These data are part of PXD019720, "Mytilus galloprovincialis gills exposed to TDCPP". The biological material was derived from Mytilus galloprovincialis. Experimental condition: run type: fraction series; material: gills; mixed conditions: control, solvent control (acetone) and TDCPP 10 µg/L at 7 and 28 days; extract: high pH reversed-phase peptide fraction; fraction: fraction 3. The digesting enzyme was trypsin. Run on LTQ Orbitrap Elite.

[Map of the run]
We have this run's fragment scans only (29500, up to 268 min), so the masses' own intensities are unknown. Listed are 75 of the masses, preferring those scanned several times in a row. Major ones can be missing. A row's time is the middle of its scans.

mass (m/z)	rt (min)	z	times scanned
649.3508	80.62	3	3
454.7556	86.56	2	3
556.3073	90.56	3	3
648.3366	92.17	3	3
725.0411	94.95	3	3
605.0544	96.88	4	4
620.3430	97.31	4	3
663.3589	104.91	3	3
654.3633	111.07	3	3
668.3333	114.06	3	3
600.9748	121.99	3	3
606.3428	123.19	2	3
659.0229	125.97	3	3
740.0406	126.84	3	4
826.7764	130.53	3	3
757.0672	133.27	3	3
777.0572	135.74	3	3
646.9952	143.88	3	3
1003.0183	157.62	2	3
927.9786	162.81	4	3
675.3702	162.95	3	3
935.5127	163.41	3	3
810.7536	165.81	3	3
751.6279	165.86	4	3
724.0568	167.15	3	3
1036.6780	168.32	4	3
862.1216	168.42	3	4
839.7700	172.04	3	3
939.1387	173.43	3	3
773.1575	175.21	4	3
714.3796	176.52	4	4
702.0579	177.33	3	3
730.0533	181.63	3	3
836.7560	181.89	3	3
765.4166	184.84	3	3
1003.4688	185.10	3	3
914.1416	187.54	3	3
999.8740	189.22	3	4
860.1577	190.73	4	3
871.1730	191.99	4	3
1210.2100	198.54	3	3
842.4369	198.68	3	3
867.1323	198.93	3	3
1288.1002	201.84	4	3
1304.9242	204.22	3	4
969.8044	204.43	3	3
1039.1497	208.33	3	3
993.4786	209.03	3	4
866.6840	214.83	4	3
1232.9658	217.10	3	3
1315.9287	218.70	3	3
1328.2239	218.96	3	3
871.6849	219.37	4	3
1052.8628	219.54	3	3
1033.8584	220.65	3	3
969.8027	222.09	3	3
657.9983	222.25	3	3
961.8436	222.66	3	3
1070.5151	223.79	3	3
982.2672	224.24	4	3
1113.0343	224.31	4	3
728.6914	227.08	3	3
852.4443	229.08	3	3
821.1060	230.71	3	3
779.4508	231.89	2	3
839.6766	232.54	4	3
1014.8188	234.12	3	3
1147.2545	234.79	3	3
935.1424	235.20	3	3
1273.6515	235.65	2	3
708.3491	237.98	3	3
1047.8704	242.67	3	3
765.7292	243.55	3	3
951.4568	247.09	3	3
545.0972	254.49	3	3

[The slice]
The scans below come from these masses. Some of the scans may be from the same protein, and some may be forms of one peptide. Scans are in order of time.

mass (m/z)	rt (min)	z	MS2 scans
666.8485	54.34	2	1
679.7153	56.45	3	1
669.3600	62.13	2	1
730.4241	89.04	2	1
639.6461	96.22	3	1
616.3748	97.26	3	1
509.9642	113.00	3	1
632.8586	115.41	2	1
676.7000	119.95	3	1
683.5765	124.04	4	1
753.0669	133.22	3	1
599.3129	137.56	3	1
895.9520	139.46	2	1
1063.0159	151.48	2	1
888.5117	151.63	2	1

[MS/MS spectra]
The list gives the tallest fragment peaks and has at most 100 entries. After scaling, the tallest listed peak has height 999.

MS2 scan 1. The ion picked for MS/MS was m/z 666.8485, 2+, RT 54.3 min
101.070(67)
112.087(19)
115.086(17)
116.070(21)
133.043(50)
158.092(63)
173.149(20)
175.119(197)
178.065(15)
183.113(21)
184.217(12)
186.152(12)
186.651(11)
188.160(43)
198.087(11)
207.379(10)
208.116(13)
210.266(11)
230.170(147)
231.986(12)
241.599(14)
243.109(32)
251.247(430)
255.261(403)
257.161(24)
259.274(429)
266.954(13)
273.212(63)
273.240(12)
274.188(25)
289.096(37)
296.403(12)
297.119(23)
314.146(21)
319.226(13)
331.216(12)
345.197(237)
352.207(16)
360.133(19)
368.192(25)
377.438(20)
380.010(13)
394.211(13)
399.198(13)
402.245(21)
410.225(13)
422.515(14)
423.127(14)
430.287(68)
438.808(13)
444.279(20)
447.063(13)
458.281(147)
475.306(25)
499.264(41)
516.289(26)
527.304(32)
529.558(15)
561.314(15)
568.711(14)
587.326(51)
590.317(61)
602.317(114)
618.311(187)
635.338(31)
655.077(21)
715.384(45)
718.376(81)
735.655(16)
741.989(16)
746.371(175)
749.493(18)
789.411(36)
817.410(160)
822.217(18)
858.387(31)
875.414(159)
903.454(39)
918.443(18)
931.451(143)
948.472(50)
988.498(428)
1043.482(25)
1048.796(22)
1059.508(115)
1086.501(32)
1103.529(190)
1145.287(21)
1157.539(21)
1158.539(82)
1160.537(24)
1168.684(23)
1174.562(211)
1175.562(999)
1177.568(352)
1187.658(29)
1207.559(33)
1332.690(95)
Ions assigned: y1 +R = 175.119, y2 +V = 274.188, y3 +Q = 402.245, y4 +N = 516.289, y5 +A = 587.326, y6 +Q = 715.384, y7 +C[+57.0215] = 875.414, y8 +I = 988.498, b1 +[+229.1629]-D = 345.197, b2 +I = 458.281, b3 +C[+57.0215] = 618.311, b4 +Q = 746.371, b5 +A = 817.410, b6 +N = 931.451, b7 +Q = 1059.508, y1-NH3 = 158.092, y2-NH3 = 257.161, y4-NH3 = 499.264, y7-NH3 = 858.387, a2 = 430.287, a3 = 590.317, a4 = 718.376, a5 = 789.411, a6 = 903.454, precursor = 1332.690, int QAN = 314.146, int C[+57.0215]QA = 360.133, imm Q = 101.070, imm R-NH3 = 112.087, imm C(cam) = 133.043, intact tag = 230.170
Possible sequences:
1. [+229.1629]-DIC[+57.0215]QANQVR (secure)

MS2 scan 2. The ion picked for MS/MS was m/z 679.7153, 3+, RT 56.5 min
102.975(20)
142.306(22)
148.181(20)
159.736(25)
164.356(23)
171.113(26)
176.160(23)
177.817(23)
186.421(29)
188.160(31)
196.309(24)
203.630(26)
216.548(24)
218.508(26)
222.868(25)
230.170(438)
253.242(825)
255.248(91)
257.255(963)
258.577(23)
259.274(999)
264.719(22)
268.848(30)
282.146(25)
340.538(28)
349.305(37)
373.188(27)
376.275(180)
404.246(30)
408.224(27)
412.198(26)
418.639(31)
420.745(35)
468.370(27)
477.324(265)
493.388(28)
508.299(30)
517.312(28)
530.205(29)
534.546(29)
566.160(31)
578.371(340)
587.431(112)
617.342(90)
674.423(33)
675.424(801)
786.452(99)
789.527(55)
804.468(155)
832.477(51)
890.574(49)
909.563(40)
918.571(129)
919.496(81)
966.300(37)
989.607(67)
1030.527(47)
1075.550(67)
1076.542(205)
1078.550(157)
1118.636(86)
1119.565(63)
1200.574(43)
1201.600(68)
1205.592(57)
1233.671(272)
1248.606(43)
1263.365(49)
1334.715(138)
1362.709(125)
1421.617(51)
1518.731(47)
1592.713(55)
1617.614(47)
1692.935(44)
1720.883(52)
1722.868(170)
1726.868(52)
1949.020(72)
Ions assigned: y1 +K[+229.1629] = 376.275, y2 +T = 477.324, y3 +T = 578.371, y4 +P = 675.424, y5 +E = 804.468, y6 +D = 919.496, y8 +AE = 1119.565, y9 +E = 1248.606, b1 +[+229.1629]-K[+229.1629] = 587.431, b3 +TT = 789.527, b4 +E = 918.571, b5 +A = 989.607, b6 +E = 1118.636, b7 +D = 1233.671, b7^2 = 617.342, b8 +E = 1362.709, y5-H2O = 786.452, y7-H2O = 1030.527, a4 = 890.574, a8 = 1334.715, intact tag = 230.170
Possible sequences:
1. [+229.1629]-K[+229.1629]TTEAEDEPTTK[+229.1629] (secure)

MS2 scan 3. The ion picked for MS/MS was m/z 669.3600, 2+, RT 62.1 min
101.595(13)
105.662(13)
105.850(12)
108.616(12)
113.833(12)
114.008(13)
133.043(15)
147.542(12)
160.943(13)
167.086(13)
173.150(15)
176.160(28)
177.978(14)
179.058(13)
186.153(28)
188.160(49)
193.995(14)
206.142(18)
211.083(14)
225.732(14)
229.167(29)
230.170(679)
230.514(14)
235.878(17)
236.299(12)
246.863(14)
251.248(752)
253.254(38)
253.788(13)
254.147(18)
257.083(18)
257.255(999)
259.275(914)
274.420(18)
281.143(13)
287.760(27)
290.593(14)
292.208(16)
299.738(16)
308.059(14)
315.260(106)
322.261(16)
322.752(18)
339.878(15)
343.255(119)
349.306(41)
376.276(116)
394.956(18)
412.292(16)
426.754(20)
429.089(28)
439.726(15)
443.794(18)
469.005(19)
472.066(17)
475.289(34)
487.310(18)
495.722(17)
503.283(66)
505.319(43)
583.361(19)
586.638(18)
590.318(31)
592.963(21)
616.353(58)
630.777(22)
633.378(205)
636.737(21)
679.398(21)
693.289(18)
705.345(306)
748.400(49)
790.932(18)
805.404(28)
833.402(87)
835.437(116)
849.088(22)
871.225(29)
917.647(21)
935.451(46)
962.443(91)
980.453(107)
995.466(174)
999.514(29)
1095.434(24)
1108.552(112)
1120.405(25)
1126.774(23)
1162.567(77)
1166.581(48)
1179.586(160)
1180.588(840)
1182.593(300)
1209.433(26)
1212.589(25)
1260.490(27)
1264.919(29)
Ions assigned: y1 +K[+229.1629] = 376.276, y2 +E = 505.319, y3 +Q = 633.378, y4 +D = 748.400, y5 +S = 835.437, y6 +C[+57.0215] = 995.466, b1 +[+229.1629]-L = 343.255, b2 +C[+57.0215] = 503.283, b3 +S = 590.318, b4 +D = 705.345, b5 +Q = 833.402, b6 +E = 962.443, y2-H2O = 487.310, y3-NH3 = 616.353, a1 = 315.260, a2 = 475.289, a5 = 805.404, imm C(cam) = 133.043, intact tag = 230.170
Possible sequences:
1. [+229.1629]-LC[+57.0215]SDQEK[+229.1629] (secure)

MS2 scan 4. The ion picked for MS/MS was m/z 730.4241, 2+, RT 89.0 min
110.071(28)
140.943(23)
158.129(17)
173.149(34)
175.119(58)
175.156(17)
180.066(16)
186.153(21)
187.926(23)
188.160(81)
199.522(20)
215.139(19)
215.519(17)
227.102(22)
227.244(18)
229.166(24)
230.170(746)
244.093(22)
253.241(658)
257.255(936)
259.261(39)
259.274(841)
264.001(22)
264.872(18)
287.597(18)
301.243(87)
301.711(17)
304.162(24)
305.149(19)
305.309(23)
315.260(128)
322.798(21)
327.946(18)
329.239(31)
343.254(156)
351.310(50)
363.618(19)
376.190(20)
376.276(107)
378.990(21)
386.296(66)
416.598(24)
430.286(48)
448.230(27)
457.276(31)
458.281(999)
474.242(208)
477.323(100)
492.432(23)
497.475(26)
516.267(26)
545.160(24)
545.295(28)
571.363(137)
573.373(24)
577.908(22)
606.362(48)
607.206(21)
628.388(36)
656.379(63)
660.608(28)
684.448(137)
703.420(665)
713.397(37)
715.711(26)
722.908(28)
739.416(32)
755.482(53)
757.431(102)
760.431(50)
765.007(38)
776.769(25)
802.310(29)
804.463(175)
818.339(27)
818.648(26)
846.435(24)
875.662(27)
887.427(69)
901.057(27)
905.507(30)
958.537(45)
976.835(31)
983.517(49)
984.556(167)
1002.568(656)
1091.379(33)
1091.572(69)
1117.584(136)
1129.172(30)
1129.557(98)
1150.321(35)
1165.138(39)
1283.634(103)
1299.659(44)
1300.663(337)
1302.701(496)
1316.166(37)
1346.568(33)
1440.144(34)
Ions assigned: y1 +K[+229.1629] = 376.276, y2 +T = 477.323, y3 +E = 606.362, y4 +P = 703.420, y5 +T = 804.463, y6 +T = 905.507, y7 +P = 1002.568, y8 +D = 1117.584, b1 +[+229.1629]-L = 343.254, b2 +D = 458.281, b4 +PT = 656.379, b5 +T = 757.431, b7 +PE = 983.517, y7-H2O = 984.556, b5-H2O = 739.416, a1 = 315.260, a2 = 430.286, a4 = 628.388, intact tag = 230.170
Possible sequences:
1. [+229.1629]-LDPTTPETK[+229.1629] (secure)

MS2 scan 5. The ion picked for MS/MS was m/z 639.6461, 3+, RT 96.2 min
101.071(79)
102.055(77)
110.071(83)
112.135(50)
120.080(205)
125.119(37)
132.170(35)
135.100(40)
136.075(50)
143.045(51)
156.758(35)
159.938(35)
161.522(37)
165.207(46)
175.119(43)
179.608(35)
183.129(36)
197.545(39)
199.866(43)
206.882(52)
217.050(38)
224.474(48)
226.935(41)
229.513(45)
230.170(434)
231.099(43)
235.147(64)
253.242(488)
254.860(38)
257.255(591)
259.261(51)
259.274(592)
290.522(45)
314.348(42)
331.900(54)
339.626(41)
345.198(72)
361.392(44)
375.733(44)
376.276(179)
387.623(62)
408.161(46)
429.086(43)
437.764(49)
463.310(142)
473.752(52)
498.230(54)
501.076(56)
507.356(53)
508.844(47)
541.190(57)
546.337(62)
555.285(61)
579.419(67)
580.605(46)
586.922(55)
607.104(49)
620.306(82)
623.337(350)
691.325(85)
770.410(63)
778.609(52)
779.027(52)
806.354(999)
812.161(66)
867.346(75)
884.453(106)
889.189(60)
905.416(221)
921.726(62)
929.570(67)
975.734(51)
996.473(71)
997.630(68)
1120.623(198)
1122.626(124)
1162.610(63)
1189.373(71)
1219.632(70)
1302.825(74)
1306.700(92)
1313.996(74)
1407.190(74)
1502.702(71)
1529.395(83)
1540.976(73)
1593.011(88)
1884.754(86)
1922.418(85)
Ions assigned: y1 +K[+229.1629] = 376.276, y2 +S = 463.310, y3 +C[+57.0215] = 623.337, y4 +F = 770.410, y5 +N = 884.453, b4 = 691.325, b5 +D = 806.354, b6 +V = 905.416, imm Q = 101.071, imm E = 102.055, imm F = 120.080, intact tag = 230.170
Possible sequences:
1. [+229.1629]-AC[+57.0215]TEDVQNFC[+57.0215]SK[+229.1629] (secure)

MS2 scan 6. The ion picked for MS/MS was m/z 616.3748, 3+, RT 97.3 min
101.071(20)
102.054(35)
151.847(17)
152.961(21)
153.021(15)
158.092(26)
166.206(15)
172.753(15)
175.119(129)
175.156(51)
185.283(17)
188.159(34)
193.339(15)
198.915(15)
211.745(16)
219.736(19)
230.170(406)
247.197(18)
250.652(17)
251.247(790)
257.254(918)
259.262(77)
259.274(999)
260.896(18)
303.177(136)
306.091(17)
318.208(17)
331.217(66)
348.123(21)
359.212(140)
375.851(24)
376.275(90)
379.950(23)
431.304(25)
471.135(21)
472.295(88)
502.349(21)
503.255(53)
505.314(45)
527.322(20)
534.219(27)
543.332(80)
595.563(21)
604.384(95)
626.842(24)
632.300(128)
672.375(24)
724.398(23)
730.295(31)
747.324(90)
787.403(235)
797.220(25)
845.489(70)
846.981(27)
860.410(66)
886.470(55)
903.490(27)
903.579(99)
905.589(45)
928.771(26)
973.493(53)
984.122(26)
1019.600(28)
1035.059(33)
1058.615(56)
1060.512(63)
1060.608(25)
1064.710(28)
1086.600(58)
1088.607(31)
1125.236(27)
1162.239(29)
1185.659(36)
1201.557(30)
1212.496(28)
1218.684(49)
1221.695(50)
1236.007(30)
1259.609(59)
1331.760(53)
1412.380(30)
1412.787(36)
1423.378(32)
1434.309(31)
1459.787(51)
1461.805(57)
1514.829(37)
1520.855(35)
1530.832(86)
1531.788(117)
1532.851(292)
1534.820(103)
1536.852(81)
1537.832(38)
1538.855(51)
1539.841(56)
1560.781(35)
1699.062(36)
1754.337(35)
Ions assigned: y1 +K[+229.1629] = 376.275, y2 +E = 505.314, y3 +V = 604.384, b1 +[+229.1629]-E = 359.212, b2 +I = 472.295, b3 +A = 543.332, b4 +E = 672.375, b5 +D = 787.403, b6 +V = 886.470, a1 = 331.217, imm E = 102.054, intact tag = 230.170
Possible sequences:
1. [+229.1629]-EIAEDVK[+229.1629]VEK[+229.1629] (probable)
Apparently also in the isolation window: [+229.1629]-K[+229.1629]AQSLIDEAEQR/3 at m/z 616.02, with y1 = 175.119, y2 = 303.177, y4 = 503.255, y5 = 632.300, y6 = 747.324, y7 = 860.410, y8 = 973.493

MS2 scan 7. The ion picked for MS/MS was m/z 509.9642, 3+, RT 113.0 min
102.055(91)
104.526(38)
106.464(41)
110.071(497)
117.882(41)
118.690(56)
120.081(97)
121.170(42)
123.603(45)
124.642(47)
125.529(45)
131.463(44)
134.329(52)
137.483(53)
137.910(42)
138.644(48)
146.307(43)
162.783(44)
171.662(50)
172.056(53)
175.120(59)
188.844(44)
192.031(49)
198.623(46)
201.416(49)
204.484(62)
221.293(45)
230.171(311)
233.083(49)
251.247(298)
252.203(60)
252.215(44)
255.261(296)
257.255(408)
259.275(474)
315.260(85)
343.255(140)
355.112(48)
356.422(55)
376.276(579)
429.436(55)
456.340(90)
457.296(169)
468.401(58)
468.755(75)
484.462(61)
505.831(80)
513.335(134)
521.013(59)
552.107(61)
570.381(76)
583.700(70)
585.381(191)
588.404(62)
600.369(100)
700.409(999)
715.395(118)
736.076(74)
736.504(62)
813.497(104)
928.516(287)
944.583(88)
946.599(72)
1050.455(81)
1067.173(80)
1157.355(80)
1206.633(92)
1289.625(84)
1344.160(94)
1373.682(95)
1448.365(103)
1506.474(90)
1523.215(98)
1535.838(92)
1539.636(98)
Ions assigned: y1 +K[+229.1629] = 376.276, y2 +H = 513.335, y3 +S = 600.369, y4 +D = 715.395, b1 +[+229.1629]-I = 343.255, b2 +L = 456.340, b3 +E = 585.381, b4 +D = 700.409, b5 +I = 813.497, b6 +D = 928.516, a1 = 315.260, imm E = 102.055, imm H = 110.071, intact tag = 230.171
Possible sequences:
1. [+229.1629]-ILEDIDSHK[+229.1629] (secure)

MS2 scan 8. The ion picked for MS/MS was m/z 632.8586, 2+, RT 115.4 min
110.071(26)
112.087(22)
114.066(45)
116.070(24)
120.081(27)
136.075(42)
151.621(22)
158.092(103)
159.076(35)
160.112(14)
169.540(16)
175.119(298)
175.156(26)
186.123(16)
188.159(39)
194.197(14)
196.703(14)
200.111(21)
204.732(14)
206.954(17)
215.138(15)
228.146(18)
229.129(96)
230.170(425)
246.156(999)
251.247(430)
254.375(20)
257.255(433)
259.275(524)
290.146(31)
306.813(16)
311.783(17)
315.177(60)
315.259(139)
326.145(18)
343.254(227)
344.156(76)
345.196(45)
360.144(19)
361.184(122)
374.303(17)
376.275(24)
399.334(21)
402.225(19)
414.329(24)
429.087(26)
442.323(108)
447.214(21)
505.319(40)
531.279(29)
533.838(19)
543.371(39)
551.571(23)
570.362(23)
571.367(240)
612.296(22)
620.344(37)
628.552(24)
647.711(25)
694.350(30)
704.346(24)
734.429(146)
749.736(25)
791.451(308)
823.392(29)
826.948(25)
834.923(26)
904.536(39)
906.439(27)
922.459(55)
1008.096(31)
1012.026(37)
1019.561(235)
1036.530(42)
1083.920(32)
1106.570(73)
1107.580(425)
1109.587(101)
Ions assigned: y1 +R = 175.119, y2 +A = 246.156, y3 +N[+0.9840] = 361.184, y6 +YGI = 694.350, y7 +E = 823.392, y8 +V = 922.459, b1 +[+229.1629]-L = 343.254, b2 +V = 442.323, b3 +E = 571.367, b4 +Y = 734.429, b5 +G = 791.451, b6 +I = 904.536, b7 +N[+0.9840] = 1019.561, y1-NH3 = 158.092, y2-H2O = 228.146, y2-NH3 = 229.129, y3-NH3 = 344.156, a1 = 315.259, a2 = 414.329, a3 = 543.371, imm R-NH3 = 112.087, imm Y = 136.075, intact tag = 230.170
Possible sequences:
1. [+229.1629]-LVEYGIN[+0.9840]AR (secure)

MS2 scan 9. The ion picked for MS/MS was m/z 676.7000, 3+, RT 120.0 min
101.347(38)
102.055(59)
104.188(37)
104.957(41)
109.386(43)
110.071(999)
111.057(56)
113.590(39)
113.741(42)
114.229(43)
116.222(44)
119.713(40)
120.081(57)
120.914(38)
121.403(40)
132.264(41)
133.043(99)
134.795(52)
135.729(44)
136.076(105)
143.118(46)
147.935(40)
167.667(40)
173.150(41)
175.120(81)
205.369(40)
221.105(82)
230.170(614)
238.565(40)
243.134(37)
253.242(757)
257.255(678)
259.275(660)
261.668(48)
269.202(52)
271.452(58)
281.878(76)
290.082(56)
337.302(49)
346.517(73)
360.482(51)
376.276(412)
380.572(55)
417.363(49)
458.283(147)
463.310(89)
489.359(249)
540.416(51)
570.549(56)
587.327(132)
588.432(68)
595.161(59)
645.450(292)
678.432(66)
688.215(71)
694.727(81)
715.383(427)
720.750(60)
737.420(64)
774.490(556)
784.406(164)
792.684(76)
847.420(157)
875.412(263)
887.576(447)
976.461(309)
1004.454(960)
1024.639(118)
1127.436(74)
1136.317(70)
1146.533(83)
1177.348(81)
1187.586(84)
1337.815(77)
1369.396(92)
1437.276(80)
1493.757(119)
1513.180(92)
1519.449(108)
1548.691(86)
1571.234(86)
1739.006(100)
Ions assigned: y1 +K[+229.1629] = 376.276, y2 +L = 489.359, y3 +V = 588.432, y4 +G = 645.450, y5 +E = 774.490, y6 +L = 887.576, y7 +H = 1024.639, b2 +[+229.1629]-LD = 458.283, b3 +E = 587.327, b4 +Q = 715.383, b5 +C[+57.0215] = 875.412, b6 +E = 1004.454, a5 = 847.420, a6 = 976.461, int LE = 243.134, int C[+57.0215]E = 290.082, imm E = 102.055, imm H = 110.071, imm C(cam) = 133.043, intact tag = 230.170
Possible sequences:
1. [+229.1629]-LDEQC[+57.0215]EHLEGVLK[+229.1629] (secure)

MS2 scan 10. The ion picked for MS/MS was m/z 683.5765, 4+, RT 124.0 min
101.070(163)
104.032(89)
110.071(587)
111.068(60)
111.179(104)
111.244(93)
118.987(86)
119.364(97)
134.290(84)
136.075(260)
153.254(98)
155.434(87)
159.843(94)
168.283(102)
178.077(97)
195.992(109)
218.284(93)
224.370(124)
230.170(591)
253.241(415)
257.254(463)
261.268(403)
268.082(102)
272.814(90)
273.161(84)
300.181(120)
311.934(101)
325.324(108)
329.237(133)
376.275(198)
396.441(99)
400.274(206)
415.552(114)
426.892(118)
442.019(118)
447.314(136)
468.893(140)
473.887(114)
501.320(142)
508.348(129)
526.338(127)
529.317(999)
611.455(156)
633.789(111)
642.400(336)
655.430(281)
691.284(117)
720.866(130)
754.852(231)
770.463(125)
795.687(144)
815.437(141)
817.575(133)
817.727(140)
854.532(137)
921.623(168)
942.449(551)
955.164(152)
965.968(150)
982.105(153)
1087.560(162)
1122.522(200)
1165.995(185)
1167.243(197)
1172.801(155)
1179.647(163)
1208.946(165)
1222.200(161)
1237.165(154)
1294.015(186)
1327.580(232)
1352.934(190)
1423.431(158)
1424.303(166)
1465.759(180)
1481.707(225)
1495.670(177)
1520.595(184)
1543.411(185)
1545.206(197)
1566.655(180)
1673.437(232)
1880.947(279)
Ions assigned: y7 = 942.449, b1 +[+229.1629]-V = 329.237, b2 +A = 400.274, b3 +E = 529.317, b4 +L = 642.400, b5 +Q = 770.463, b8 +SDD = 1087.560, y10-NH3 = 1327.580, a3 = 501.320, imm Q = 101.070, imm H = 110.071, imm Y = 136.075, intact tag = 230.170
Possible sequences:
1. [+229.1629]-VAELQSDDYHMDRPLYYAC[+57.0215]R (probable)

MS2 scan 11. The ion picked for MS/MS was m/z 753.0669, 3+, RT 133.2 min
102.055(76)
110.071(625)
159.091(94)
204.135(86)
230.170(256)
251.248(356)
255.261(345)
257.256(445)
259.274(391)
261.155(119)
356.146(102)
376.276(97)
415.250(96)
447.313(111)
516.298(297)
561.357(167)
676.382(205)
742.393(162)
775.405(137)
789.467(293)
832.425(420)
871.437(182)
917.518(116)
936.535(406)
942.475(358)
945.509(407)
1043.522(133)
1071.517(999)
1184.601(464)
Ions assigned: y1 +K[+229.1629] = 376.276, y2 +A = 447.313, y3 +N = 561.357, y4 +D = 676.382, y5 +L = 789.467, y6 +F = 936.535, b2 +[+229.1629]-GQ = 415.250, b3 +T = 516.298, b5 +PE = 742.393, b6 +E = 871.437, b7 +A = 942.475, b8 +E = 1071.517, b9 +L = 1184.601, a8 = 1043.522, int PEE = 356.146, imm E = 102.055, imm H = 110.071, intact tag = 230.170
Possible sequences:
1. [+229.1629]-GQTPEEAELHFLDNAK[+229.1629] (secure)

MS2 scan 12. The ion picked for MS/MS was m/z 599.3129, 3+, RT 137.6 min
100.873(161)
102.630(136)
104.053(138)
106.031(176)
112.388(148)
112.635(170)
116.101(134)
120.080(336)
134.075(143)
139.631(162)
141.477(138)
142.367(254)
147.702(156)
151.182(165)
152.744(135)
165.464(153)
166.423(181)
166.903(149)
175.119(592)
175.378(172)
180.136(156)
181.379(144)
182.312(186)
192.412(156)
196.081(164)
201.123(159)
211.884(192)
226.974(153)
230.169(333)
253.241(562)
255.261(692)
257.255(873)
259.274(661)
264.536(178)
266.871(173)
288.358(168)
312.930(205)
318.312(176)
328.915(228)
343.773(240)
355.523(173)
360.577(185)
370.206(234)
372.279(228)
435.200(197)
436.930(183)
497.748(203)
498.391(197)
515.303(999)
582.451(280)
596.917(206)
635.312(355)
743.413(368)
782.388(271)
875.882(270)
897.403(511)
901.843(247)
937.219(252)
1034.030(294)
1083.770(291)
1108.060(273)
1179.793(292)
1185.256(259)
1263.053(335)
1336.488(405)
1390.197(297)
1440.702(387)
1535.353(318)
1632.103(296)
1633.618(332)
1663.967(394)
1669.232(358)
Ions assigned: y1 +R = 175.119, y3 +ME = 435.200, y5 +TV = 635.312, y6 +F = 782.388, y7 +D = 897.403, b3 +[+229.1629]-GID = 515.303, b5 +LD = 743.413, a2 = 372.279, imm M = 104.053, imm F = 120.080, intact tag = 230.169
Possible sequences:
1. [+229.1629]-GIDLDRDFTVMER (secure)

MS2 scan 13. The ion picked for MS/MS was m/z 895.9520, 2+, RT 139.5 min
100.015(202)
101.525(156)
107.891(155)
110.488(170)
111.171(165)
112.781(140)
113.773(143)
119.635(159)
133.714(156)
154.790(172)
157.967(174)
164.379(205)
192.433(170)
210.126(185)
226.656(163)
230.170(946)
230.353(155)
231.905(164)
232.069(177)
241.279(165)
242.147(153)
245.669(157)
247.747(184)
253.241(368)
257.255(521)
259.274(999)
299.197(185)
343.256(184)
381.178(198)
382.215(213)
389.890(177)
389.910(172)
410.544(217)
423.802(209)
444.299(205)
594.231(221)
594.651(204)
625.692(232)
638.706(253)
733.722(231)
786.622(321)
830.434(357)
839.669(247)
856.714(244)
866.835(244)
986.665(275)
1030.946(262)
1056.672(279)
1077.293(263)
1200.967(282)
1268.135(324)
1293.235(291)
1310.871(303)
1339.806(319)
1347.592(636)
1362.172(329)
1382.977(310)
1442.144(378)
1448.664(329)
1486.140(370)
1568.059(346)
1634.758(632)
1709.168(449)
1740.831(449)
Ions assigned: y11 = 1347.592, y12 +T = 1448.664, b1 +[+229.1629]-L = 343.256, b2 +T = 444.299, b5 +PEC[+57.0215] = 830.434, intact tag = 230.170
Possible sequences:
1. [+229.1629]-LTPEC[+57.0215]LAEMNEVR (probable)

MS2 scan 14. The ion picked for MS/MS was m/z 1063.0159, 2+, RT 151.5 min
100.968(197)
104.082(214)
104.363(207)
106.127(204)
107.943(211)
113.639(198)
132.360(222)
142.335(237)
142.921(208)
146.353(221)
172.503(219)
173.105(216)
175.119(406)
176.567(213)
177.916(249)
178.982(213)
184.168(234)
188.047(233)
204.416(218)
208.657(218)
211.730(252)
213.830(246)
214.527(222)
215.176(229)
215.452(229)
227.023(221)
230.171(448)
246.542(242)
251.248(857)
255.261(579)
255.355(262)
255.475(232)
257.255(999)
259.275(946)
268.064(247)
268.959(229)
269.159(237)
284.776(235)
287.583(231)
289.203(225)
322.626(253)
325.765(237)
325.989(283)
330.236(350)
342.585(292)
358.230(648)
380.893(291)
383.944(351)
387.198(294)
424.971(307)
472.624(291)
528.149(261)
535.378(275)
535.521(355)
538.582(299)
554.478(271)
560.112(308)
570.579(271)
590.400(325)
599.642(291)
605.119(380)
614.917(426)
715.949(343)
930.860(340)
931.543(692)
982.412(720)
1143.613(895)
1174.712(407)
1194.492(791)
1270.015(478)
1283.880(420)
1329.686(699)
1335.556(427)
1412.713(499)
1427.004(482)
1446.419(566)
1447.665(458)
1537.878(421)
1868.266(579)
Ions assigned: y1 +R = 175.119, y8 = 931.543, y10 +PD = 1143.613, y12 +GE = 1329.686, b1 +[+229.1629]-Q = 358.230, b6 = 982.412, b8 +PD = 1194.492, a1 = 330.236, intact tag = 230.171
Possible sequences:
1. [+229.1629]-QYC[+57.0215]DGEPDIVTC[+57.0215]LVAR (probable)

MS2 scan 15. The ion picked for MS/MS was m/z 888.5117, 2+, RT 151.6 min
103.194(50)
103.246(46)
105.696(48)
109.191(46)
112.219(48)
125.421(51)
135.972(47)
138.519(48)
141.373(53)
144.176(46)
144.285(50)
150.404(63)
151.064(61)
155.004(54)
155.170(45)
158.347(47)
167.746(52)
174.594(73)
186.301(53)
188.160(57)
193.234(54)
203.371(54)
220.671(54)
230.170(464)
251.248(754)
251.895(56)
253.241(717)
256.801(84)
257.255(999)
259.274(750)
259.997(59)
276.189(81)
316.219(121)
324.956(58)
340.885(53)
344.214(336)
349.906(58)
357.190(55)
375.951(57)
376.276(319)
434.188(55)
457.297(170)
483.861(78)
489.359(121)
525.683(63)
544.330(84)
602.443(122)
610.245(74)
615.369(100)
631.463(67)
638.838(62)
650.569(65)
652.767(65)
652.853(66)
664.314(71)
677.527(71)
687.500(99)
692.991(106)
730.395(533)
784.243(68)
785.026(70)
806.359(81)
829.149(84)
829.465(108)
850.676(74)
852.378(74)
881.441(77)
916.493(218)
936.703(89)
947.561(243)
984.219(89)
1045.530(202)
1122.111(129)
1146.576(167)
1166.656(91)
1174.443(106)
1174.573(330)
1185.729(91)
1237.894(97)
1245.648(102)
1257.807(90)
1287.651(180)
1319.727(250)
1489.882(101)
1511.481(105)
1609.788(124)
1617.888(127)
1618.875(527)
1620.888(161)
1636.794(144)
Ions assigned: y1 +K[+229.1629] = 376.276, y2 +L = 489.359, y3 +L = 602.443, y6 +SEE = 947.561, y10 = 1319.727, b1 +[+229.1629]-N = 344.214, b2 +L = 457.297, b3 +S = 544.330, b4 +A = 615.369, b5 +D = 730.395, b6 +V = 829.465, b7 +S = 916.493, b8 +E = 1045.530, b9 +E = 1174.573, b10 +L = 1287.651, a1 = 316.219, intact tag = 230.170
Possible sequences:
1. [+229.1629]-NLSADVSEELLK[+229.1629] (secure)

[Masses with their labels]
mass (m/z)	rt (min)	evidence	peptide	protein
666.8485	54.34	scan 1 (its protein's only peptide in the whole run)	[+229.1629]-DIC[+57.0215]QANQVR	Thioredoxin domain-containing protein 5 (A0A8B6BT38) (rests on one peptide)
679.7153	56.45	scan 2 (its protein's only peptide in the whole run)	[+229.1629]-K[+229.1629]TTEAEDEPTTK[+229.1629]	DNA-(apurinic or apyrimidinic site) endonuclease (A0A8B6E5F8) (rests on one peptide)
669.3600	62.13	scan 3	[+229.1629]-LC[+57.0215]SDQEK[+229.1629]	Golgi apparatus protein 1 (A0A8B6HJY5)
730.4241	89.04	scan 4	[+229.1629]-LDPTTPETK[+229.1629]	Elongation factor 1-gamma (A0A8B6FH66)
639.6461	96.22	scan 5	[+229.1629]-AC[+57.0215]TEDVQNFC[+57.0215]SK[+229.1629]	Golgi apparatus protein 1 (A0A8B6HJY5)
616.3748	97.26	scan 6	[+229.1629]-EIAEDVK[+229.1629]VEK[+229.1629]	Golgi apparatus protein 1 (A0A8B6HJY5)
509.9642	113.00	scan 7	[+229.1629]-ILEDIDSHK[+229.1629]	Nesprin-1 (A0A8B6BKF2)
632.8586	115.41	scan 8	[+229.1629]-LVEYGIN[+0.9840]AR	Heterogeneous nuclear ribonucleoprotein R (A0A8B6EPK5)
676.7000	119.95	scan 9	[+229.1629]-LDEQC[+57.0215]EHLEGVLK[+229.1629]	Nesprin-1 (A0A8B6BKF2)
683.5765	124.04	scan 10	[+229.1629]-VAELQSDDYHMDRPLYYAC[+57.0215]R	Golgi apparatus protein 1 (A0A8B6HJY5)
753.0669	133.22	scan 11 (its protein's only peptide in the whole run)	[+229.1629]-GQTPEEAELHFLDNAK[+229.1629]	Erythrocyte membrane protein band 4.1 (A0A8B6ENJ2) (rests on one peptide)
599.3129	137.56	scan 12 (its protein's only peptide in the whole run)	[+229.1629]-GIDLDRDFTVMER	Uncharacterized protein (A0A8B6DLB8) (rests on one peptide)
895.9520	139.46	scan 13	[+229.1629]-LTPEC[+57.0215]LAEMNEVR	Golgi apparatus protein 1 (A0A8B6HJY5)
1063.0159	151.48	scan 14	[+229.1629]-QYC[+57.0215]DGEPDIVTC[+57.0215]LVAR	Golgi apparatus protein 1 (A0A8B6HJY5)
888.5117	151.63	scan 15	[+229.1629]-NLSADVSEELLK[+229.1629]	Heterogeneous nuclear ribonucleoprotein R (A0A8B6EPK5)

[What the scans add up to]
- Scans 3, 5, 6, 10, 13 and 14: 6 peptides of Golgi apparatus protein 1 (MGAL_10B091160, A0A8B6HJY5). These scans cover residues 290-309, 353-362, 407-419, 650-656, 831-842 and 895-910 of its 1202 residues.
- Scans 7 and 9: 2 peptides of Nesprin-1 (MGAL_10B084131, A0A8B6BKF2). These scans cover residues 713-721 and 2747-2759 of its 3938 residues.
- Scans 8 and 15: 2 peptides of Heterogeneous nuclear ribonucleoprotein R (MGAL_10B033442, A0A8B6EPK5). These scans cover residues 27-35 and 340-351 of its 605 residues.